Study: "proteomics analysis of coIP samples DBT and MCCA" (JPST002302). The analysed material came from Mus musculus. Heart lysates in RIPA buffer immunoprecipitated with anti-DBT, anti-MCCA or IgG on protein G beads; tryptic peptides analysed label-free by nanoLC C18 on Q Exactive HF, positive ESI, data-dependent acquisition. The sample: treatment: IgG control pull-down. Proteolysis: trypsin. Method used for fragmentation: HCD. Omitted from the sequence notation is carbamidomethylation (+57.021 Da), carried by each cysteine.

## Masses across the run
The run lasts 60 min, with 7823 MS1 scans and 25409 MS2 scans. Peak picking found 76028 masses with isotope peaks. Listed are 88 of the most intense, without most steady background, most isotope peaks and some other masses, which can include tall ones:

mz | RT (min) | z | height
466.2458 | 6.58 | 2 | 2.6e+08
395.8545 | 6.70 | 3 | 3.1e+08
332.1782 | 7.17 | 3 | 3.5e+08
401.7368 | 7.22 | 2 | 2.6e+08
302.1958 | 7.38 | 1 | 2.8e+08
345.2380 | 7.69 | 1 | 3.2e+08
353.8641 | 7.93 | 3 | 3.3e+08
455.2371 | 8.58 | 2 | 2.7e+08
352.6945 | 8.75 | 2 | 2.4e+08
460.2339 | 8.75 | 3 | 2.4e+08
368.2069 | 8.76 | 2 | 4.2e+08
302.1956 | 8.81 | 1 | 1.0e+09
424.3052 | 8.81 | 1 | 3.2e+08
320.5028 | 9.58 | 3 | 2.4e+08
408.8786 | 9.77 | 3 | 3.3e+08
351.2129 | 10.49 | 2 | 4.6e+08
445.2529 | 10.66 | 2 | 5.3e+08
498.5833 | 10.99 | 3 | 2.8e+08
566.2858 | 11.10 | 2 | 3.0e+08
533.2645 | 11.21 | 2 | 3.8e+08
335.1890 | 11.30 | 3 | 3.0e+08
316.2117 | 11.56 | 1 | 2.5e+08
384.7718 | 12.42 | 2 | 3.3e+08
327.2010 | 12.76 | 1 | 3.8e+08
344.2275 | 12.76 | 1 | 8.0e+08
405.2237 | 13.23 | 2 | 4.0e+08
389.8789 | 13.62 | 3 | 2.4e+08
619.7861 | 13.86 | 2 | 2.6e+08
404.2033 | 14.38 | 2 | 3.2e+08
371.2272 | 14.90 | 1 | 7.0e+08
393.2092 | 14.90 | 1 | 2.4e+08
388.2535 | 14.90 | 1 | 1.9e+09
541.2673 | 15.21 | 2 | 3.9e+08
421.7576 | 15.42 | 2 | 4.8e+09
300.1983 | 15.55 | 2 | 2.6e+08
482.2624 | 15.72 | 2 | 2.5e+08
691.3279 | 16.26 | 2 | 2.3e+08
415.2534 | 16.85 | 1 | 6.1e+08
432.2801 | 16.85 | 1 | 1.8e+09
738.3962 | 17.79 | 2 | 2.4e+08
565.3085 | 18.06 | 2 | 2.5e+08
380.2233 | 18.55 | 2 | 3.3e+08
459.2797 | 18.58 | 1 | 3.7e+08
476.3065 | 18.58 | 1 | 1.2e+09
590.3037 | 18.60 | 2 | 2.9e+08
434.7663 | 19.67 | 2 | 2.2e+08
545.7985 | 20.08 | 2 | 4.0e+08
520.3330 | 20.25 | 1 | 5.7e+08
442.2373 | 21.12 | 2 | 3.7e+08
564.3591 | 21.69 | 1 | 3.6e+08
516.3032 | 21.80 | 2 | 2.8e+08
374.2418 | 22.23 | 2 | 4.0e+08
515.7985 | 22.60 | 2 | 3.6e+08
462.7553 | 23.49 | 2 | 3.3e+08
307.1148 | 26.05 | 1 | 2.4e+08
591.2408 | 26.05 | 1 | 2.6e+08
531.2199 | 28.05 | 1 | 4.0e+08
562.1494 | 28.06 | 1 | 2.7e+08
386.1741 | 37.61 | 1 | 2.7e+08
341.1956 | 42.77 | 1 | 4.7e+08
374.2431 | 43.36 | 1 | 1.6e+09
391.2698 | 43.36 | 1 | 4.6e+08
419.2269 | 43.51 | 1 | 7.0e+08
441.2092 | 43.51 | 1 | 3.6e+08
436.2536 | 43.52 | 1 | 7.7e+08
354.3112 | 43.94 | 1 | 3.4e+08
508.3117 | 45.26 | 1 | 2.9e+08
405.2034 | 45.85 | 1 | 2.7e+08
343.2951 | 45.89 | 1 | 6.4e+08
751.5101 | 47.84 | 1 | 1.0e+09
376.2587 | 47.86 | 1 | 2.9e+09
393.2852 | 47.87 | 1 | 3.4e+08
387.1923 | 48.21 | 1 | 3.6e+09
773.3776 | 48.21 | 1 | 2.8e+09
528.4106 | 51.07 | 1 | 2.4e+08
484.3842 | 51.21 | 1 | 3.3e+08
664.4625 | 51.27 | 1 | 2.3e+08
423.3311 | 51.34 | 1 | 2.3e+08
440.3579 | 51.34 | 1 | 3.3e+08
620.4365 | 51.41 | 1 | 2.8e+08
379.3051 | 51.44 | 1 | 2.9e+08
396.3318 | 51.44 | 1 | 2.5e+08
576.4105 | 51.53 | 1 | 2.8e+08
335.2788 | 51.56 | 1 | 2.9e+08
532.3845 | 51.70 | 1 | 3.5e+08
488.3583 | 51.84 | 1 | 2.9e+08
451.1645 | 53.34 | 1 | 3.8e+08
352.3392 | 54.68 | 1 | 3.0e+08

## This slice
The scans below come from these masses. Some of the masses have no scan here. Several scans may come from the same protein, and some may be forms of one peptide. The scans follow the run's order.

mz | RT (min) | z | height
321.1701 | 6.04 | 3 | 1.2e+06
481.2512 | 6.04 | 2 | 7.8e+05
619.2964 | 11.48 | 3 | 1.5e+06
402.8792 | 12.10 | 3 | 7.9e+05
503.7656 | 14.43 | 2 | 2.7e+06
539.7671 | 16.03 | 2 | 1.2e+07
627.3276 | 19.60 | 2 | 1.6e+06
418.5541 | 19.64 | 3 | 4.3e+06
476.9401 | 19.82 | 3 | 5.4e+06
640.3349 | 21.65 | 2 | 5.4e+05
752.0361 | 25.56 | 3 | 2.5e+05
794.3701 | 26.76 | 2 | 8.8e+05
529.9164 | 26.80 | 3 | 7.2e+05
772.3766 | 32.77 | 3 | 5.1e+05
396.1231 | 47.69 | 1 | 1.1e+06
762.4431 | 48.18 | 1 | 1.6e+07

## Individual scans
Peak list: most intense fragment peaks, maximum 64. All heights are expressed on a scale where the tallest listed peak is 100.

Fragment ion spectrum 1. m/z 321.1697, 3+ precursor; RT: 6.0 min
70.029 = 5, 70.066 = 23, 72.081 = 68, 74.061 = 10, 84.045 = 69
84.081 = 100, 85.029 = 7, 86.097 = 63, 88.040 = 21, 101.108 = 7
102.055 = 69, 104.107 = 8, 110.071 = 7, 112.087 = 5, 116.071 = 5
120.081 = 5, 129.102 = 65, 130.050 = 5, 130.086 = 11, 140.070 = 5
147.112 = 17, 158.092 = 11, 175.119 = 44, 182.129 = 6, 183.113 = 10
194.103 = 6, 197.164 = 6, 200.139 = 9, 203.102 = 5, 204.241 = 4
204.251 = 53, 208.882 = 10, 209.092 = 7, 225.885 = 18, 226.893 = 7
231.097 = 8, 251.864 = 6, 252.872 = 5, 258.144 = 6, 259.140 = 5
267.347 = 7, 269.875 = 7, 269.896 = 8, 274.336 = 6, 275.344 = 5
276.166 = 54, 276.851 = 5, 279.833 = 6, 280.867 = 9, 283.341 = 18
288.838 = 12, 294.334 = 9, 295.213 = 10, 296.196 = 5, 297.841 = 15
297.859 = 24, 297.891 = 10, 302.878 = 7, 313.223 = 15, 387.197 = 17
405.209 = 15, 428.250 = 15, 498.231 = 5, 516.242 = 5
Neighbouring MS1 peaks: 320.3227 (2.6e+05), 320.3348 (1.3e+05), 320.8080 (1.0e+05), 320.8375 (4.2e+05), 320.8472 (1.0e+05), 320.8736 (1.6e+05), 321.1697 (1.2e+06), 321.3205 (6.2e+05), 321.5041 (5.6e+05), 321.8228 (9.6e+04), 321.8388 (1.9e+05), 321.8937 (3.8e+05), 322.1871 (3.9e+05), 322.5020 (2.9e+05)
Peptide call: KALDEETR [near certain, 99%]
Labelled peaks:
  74.061 imm(T)
  84.045 imm(E-H2O)
  84.081 imm(K-NH3)
  86.097 imm(L/I)
  88.040 imm(D)
  101.108 a1
  102.055 imm(E)
  112.087 imm(R-NH3)
  158.092 y1-NH3
  175.119 y1
  182.129 b2-H2O
  183.113 b2-NH3
  194.103 y3-H2O++
  200.139 b2
  259.140 y2-NH3
  276.166 y2
  295.213 b3-H2O
  296.196 b3-NH3
  313.223 b3
  387.197 y3-H2O
  405.209 y3
  428.250 b4
  516.242 y4-H2O

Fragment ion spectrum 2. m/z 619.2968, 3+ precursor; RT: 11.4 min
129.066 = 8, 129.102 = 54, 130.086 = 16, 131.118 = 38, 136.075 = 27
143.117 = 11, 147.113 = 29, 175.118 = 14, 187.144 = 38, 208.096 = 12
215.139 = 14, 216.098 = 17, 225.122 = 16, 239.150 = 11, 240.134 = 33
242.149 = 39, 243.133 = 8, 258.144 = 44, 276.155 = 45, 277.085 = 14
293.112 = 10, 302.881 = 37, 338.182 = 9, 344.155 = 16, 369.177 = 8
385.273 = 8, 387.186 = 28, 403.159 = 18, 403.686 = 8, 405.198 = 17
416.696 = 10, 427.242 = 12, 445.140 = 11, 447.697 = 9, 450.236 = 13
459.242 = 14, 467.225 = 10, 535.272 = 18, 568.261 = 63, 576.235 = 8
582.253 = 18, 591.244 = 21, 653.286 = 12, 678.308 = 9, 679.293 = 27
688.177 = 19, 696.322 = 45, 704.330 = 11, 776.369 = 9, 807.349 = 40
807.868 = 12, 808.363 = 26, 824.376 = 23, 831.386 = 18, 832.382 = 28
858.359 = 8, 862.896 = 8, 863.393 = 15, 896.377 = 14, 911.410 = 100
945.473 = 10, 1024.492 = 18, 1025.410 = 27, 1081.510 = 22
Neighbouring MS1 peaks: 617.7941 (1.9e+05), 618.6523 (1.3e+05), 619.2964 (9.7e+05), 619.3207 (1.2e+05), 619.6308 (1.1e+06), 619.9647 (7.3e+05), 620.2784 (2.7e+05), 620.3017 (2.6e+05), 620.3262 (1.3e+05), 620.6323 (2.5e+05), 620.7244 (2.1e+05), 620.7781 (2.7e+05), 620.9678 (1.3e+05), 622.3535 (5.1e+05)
Peptide call: LQKEM(+15.99)EGLSQQYEEK [near certain, 99%]
Labelled peaks:
  129.102 y1-H2O
  130.086 y1-NH3
  136.075 imm(Y)
  147.113 y1
  216.098 SQ internal
  225.122 b2-NH3
  242.149 b2
  258.144 y2-H2O
  276.155 y2
  277.085 EM(+15.99) internal
  293.112 YE internal
  344.155 SQQ internal
  387.186 y3-H2O
  403.686 y6-H2O++
  405.198 y3
  416.696 b7++
  447.697 y7-NH3++
  568.261 y4
  678.308 y5-H2O
  679.293 y11++
  696.322 y5
  807.349 y6-NH3
  807.868 y13++
  824.376 y6
  832.382 b7
  862.896 y14-H2O++
  863.393 y14-NH3++
  911.410 y7
  945.473 b8
  1024.492 y8
  1081.510 y9

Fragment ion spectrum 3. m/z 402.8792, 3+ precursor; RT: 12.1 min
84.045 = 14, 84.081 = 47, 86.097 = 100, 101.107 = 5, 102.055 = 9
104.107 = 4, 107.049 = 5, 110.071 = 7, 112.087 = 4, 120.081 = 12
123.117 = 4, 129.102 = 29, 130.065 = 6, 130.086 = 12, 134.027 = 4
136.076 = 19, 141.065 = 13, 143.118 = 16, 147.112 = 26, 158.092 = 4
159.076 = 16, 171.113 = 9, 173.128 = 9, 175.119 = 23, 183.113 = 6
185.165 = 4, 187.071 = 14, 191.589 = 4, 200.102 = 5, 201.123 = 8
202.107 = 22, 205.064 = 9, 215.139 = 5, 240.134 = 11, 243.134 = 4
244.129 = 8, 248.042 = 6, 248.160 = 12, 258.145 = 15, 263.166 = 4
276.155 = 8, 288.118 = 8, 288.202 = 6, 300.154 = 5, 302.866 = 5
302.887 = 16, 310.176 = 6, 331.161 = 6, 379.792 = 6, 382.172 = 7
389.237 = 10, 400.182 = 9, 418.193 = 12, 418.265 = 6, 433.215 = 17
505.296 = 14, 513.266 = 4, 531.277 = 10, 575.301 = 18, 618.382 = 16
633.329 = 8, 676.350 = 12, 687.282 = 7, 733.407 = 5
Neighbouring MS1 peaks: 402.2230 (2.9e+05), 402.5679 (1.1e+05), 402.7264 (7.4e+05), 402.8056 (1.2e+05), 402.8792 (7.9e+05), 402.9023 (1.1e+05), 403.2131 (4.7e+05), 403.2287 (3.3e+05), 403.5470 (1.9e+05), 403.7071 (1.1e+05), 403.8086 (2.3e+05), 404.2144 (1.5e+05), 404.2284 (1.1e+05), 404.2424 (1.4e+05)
Peptide call: KDSSITGELEK [near certain, 99%]
Labelled peaks:
  84.045 imm(E-H2O)
  84.081 imm(K-NH3)
  86.097 imm(L/I)
  101.107 a1
  102.055 imm(E)
  129.102 y1-H2O
  130.086 y1-NH3
  147.112 y1
  244.129 b2
  258.145 y2-H2O
  276.155 y2
  288.118 TGE internal
  300.154 GEL internal
  331.161 b3
  389.237 y3
  400.182 b4-H2O
  418.193 b4
  513.266 b5-H2O
  531.277 b5
  575.301 y5
  676.350 y6

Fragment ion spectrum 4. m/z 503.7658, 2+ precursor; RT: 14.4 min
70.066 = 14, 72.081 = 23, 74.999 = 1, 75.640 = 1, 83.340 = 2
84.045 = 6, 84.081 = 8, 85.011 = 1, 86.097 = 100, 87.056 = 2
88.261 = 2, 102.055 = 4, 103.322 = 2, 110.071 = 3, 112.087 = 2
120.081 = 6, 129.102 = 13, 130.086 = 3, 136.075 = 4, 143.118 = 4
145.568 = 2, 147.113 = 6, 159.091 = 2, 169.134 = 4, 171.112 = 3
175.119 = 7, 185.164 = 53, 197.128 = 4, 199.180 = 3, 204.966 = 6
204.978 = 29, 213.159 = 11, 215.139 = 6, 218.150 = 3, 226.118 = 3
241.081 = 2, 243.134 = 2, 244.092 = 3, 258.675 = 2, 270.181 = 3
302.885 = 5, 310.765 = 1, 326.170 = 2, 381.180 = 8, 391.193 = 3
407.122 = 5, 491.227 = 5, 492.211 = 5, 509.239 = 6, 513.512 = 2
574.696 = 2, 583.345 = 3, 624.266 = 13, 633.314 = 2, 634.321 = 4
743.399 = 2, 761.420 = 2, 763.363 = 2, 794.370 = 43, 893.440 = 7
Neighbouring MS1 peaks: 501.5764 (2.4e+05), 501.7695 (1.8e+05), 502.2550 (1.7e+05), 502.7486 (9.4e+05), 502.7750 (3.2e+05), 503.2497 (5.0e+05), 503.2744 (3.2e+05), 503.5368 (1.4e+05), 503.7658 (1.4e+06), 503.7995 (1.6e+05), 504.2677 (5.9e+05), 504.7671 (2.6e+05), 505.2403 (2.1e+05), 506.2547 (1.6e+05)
Peptide call: IVGLDQM(+31.99)AK [very likely, 90%]
Labelled peaks:
  72.081 imm(V)
  84.045 imm(Q-NH3)
  84.081 imm(K-NH3)
  86.097 imm(L/I)
  129.102 y1-H2O
  130.086 y1-NH3
  143.118 GL-CO internal
  147.113 y1
  171.112 GL internal
  185.164 a2
  213.159 b2
  218.150 y2
  244.092 DQ internal
  270.181 b3
  381.180 y3
  407.122 DQM(+31.99) internal
  491.227 y4-H2O
  492.211 y4-NH3
  509.239 y4
  624.266 y5
  794.370 y7
  893.440 y8

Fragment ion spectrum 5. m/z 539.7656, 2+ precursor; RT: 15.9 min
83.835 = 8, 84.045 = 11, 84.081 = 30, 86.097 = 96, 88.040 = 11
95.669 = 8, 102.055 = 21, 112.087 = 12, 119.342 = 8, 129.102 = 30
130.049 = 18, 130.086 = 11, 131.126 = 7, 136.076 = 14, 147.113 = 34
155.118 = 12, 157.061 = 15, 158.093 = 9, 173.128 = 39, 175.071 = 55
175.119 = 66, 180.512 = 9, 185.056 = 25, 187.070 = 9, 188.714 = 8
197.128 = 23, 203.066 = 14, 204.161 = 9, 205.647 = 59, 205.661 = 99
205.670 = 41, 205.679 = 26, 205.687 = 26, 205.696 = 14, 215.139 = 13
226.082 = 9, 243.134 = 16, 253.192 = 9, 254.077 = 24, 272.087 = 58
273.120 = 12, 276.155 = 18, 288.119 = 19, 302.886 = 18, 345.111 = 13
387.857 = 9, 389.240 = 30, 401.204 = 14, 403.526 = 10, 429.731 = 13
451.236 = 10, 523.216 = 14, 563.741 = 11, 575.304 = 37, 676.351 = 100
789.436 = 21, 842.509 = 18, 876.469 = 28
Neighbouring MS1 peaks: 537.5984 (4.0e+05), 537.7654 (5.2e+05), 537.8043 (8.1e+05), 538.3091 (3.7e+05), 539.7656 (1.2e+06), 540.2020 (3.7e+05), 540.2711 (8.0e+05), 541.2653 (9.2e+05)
Relative to scan 3, this peptide measures about 128.10 Da lighter. The peaks in common include scan 3's y1, y2, y3, y5 and y6. Moved by the same mass: that scan's b3 to 203.066 (b2 here).
Peptide call: DSSITGELEK [near certain, 99%]
Labelled peaks:
  84.045 imm(E-H2O)
  84.081 imm(K-NH3)
  86.097 imm(L/I)
  88.040 a1
  102.055 imm(E)
  129.102 y1-H2O
  130.086 y1-NH3
  147.113 y1
  175.071 a2
  185.056 b2-H2O
  203.066 b2
  272.087 b3-H2O
  276.155 y2
  288.119 TGE internal
  389.240 y3
  401.204 ITGE internal
  429.731 y8-H2O++
  575.304 y5
  676.351 y6
  789.436 y7
  876.469 y8

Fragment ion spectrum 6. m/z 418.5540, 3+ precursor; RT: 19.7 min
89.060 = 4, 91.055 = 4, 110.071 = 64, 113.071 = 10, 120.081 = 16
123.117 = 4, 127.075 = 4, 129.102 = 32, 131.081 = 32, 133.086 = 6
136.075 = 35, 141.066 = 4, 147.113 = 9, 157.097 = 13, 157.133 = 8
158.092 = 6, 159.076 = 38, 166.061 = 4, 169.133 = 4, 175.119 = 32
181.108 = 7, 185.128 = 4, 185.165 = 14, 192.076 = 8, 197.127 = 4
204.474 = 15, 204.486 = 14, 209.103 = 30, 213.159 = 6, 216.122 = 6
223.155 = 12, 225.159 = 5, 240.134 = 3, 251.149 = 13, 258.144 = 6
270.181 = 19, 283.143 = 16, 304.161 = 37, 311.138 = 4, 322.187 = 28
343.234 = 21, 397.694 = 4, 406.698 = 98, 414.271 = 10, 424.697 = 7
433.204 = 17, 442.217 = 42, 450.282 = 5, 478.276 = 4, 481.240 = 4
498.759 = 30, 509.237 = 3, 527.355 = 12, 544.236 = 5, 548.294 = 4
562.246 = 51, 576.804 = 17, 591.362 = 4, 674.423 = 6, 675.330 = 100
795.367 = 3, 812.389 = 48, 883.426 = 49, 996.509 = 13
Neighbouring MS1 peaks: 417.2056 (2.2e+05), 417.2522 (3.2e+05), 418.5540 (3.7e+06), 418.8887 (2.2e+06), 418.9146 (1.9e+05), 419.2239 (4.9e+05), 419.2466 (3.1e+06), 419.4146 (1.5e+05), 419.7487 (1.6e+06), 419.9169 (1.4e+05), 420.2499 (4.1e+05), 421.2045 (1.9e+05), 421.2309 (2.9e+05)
Peptide call: TGVLAHLEEER [near certain, 99%]
Labelled peaks:
  110.071 imm(H)
  129.102 GV-CO internal
  131.081 a2
  141.066 b2-H2O
  157.097 GV internal
  157.133 LA-CO internal
  158.092 y1-NH3
  159.076 b2
  175.119 y1
  181.108 AH-CO internal
  185.128 LA internal
  185.165 VL-CO internal
  209.103 AH internal
  213.159 VL internal
  223.155 HL-CO internal
  240.134 b3-H2O
  251.149 HL internal
  258.144 b3
  270.181 GVL internal
  304.161 y2
  322.187 LAH internal
  397.694 y6-H2O++
  406.698 y6++
  433.204 y3
  442.217 y7++
  498.759 y8++
  509.237 HLEE internal
  544.236 y4-H2O
  548.294 y9++
  562.246 y4
  576.804 y10++
  675.330 y5
  795.367 y6-NH3
  812.389 y6
  883.426 y7
  996.509 y8

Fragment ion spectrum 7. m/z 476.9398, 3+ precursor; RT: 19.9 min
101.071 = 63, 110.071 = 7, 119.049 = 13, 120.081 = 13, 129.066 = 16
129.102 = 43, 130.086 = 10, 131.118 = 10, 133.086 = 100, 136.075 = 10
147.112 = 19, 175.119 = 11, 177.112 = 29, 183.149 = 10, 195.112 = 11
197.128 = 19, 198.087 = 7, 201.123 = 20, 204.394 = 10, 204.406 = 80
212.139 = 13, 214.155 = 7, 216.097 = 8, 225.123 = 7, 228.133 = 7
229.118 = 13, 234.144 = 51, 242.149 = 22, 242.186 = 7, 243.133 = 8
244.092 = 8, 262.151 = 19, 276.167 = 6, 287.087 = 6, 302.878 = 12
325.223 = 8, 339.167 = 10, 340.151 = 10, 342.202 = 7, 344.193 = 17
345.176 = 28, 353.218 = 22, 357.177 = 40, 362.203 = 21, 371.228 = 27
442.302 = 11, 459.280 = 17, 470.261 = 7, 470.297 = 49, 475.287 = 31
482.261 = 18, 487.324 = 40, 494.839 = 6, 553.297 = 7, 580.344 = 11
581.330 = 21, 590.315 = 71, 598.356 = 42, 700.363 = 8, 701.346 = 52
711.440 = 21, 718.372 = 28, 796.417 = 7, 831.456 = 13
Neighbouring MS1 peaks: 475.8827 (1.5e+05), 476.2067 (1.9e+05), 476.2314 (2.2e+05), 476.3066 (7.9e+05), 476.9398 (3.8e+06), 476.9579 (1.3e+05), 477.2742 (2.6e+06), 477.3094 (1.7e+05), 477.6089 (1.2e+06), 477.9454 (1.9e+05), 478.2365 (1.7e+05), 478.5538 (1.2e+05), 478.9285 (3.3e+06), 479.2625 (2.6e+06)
Peptide call: KLEVQLQDLQSK [near certain, 99%]
Labelled peaks:
  101.071 imm(Q)
  129.102 y1-H2O
  130.086 y1-NH3
  147.112 y1
  177.112 b3-H2O++
  198.087 QS-H2O internal
  201.123 EV-CO internal
  214.155 QL-CO internal
  216.097 QS internal
  225.123 LE-H2O internal
  228.133 VQ internal
  229.118 EV internal
  234.144 y2
  242.149 QL internal
  242.186 b2
  243.133 LE internal
  244.092 QD internal
  339.167 EVQ-H2O internal
  342.202 LEV internal
  344.193 y3-H2O
  345.176 y3-NH3
  353.218 b3-H2O
  357.177 EVQ internal
  362.203 y3
  371.228 b3
  442.302 a4
  470.261 LEVQ internal
  470.297 b4
  475.287 y4
  580.344 b5-H2O
  581.330 b5-NH3
  590.315 y5
  598.356 b5
  700.363 y6-H2O
  701.346 y6-NH3
  711.440 b6
  718.372 y6
  831.456 y7

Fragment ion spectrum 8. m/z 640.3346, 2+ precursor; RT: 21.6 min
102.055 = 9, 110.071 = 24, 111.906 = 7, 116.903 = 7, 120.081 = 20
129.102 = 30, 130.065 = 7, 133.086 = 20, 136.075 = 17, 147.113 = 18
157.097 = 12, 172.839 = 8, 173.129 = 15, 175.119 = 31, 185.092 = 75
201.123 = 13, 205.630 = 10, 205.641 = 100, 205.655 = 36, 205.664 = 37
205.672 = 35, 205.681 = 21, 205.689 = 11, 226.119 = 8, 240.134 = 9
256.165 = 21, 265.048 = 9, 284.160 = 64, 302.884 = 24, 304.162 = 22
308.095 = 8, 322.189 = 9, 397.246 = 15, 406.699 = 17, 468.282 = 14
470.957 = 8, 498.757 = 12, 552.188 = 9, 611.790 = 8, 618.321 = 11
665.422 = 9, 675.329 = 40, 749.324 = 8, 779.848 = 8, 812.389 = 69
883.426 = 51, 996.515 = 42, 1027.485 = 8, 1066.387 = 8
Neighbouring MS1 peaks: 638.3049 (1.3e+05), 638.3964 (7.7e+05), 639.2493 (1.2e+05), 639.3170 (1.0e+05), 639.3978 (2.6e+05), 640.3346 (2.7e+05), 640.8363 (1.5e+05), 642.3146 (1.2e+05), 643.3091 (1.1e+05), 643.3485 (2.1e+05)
Against scan 6, this peptide measures about 26.01 Da heavier. The peaks in common include scan 6's y1, y2, y5, y6, y6++, y7, y8 and y8++. Shifted by that mass: that scan's b2 to 185.092, b3 to 284.160.
Peptide call: (+26.02)-TGVLAHLEEER [very likely, 85%]
Labelled peaks:
  102.055 imm(E)
  110.071 imm(H)
  157.097 a2
  175.119 y1
  185.092 b2
  256.165 a3
  284.160 b3
  304.162 y2
  322.189 LAH internal
  397.246 b4
  406.699 y6++
  468.282 b5
  498.757 y8++
  675.329 y5
  812.389 y6
  883.426 y7
  996.515 y8

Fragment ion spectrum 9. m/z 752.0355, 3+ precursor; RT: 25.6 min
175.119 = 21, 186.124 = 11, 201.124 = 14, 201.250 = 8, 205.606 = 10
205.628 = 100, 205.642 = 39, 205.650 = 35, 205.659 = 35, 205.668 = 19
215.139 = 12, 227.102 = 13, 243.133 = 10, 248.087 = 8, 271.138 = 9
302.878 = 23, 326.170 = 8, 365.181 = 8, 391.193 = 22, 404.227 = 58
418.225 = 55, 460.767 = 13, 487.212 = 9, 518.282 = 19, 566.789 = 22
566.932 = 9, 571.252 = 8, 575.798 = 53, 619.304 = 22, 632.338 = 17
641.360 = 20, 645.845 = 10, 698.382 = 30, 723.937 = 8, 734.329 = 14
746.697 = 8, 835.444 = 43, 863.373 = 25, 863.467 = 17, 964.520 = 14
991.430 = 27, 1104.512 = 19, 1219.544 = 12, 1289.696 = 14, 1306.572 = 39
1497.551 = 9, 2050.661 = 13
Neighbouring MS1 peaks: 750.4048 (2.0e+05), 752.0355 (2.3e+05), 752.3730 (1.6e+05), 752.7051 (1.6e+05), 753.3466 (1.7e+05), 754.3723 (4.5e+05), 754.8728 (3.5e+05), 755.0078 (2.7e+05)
Peptide call: IRELEGHISDLQEDLDSER [near certain, 99%]
Labelled peaks:
  175.119 y1
  201.124 IS internal
  215.139 EL-CO internal
  243.133 EL internal
  391.193 y3
  418.225 b7++
  487.212 y8-H2O++
  518.282 b9++
  566.789 b10-H2O++
  575.798 b10++
  619.304 y5
  632.338 b11++
  641.360 b5
  698.382 b6
  734.329 y6
  835.444 b7
  863.373 y7
  991.430 y8
  1104.512 y9
  1219.544 y10
  1306.572 y11

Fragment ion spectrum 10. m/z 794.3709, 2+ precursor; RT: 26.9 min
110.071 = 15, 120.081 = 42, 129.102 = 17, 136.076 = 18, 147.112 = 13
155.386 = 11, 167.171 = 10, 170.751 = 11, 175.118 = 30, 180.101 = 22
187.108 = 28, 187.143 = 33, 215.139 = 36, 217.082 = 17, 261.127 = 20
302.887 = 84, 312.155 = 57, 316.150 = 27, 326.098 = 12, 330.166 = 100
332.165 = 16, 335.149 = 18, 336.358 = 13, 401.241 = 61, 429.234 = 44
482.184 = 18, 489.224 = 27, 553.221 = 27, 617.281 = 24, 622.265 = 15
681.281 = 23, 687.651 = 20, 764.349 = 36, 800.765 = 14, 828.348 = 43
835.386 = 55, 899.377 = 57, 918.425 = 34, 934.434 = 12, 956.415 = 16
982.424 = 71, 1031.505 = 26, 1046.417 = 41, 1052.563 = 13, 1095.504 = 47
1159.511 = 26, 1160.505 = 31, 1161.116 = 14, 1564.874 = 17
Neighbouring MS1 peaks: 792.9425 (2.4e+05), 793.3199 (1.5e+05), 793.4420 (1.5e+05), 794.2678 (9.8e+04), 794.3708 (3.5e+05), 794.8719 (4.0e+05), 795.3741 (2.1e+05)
Peptide call: ITDVIM(+15.99)AFQAM(+15.99)CR [near certain, 99%]
Labelled peaks:
  120.081 imm(F)
  175.118 y1
  187.143 a2
  215.139 b2
  217.082 TD internal
  261.127 IM(+15.99) internal
  312.155 b3-H2O
  316.150 TDV internal
  330.166 b3
  332.165 IM(+15.99)A internal
  335.149 y2
  401.241 a4
  429.234 b4
  482.184 y3
  489.224 y4-CH4SO
  553.221 y4
  617.281 y5-CH4SO
  681.281 y5
  764.349 y6-CH4SO
  828.348 y6
  835.386 y7-CH4SO
  899.377 y7
  982.424 y8-CH4SO
  1046.417 y8
  1095.504 y9-CH4SO
  1159.511 y9
  1160.505 y9 M+1

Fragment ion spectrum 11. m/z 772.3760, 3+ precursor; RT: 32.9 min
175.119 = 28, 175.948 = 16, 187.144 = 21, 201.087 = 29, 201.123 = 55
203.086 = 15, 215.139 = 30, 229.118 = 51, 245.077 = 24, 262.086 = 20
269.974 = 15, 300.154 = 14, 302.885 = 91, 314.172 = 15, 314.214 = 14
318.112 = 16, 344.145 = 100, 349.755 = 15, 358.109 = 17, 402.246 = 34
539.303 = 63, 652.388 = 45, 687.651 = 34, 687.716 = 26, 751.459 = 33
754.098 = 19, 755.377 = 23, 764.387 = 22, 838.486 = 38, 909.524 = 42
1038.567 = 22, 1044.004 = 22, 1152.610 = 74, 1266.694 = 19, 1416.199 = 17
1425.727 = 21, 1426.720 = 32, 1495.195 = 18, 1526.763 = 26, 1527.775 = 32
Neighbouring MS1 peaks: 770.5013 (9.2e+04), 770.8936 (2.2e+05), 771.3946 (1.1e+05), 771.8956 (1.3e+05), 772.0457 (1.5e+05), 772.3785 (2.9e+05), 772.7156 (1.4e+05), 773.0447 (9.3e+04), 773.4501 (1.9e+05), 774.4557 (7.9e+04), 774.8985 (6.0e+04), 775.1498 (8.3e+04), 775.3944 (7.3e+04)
Peptide call: VEDMAELTCLNEASVLHNLR with an M+1 precursor [likely, 70%]
Labelled peaks:
  175.119 y1
  187.144 LT-CO internal
  201.087 AE internal
  201.123 a2
  203.086 MA internal
  215.139 LT internal
  229.118 b2
  245.077 ED internal
  262.086 TC internal
  314.172 AEL internal
  318.112 DMA internal
  344.145 b3
  402.246 y3
  539.303 y4
  652.388 y5
  751.459 y6
  755.377 y13-NH3++
  838.486 y7
  909.524 y8
  1038.567 y9
  1152.610 y10
  1425.727 y12
  1426.720 y12 M+1
  1526.763 y13
  1527.775 y13 M+1

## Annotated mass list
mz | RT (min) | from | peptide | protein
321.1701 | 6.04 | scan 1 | KALDEETR | Myh11
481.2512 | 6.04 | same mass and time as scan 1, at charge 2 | KALDEETR | Myh11
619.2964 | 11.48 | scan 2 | LQKEM(+15.99)EGLSQQYEEK | Myh11
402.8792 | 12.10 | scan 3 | KDSSITGELEK | Myh11
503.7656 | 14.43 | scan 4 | IVGLDQM(+31.99)AK | Myh11
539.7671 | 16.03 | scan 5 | DSSITGELEK | Myh11
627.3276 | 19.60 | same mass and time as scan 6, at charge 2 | TGVLAHLEEER | Myh11
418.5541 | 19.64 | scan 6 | TGVLAHLEEER | Myh11
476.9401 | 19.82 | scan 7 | KLEVQLQDLQSK | Myh11
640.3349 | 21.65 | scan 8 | (+26.02)-TGVLAHLEEER | Myh11
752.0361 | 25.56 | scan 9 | IRELEGHISDLQEDLDSER | Myh11
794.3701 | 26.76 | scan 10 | ITDVIM(+15.99)AFQAM(+15.99)CR | Myh11
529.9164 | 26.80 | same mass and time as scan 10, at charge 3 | ITDVIM(+15.99)AFQAM(+15.99)CR | Myh11
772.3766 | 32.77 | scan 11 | VEDMAELTCLNEASVLHNLR with an M+1 precursor (uncertain) | Myh11, if the peptide is right
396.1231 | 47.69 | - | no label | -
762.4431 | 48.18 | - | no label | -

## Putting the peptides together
- Scans 1, 2, 3, 4, 5, 6, 7, 8, 9 and 10: 9 peptides of Myosin-11 (Myh11, O08638). These scans cover residues 206-216, 625-633, 772-782, 786-798, 1113-1131, 1181-1188, 1256-1267 and 1397-1411 of its 1972 residues. Scan 11 may belong here too.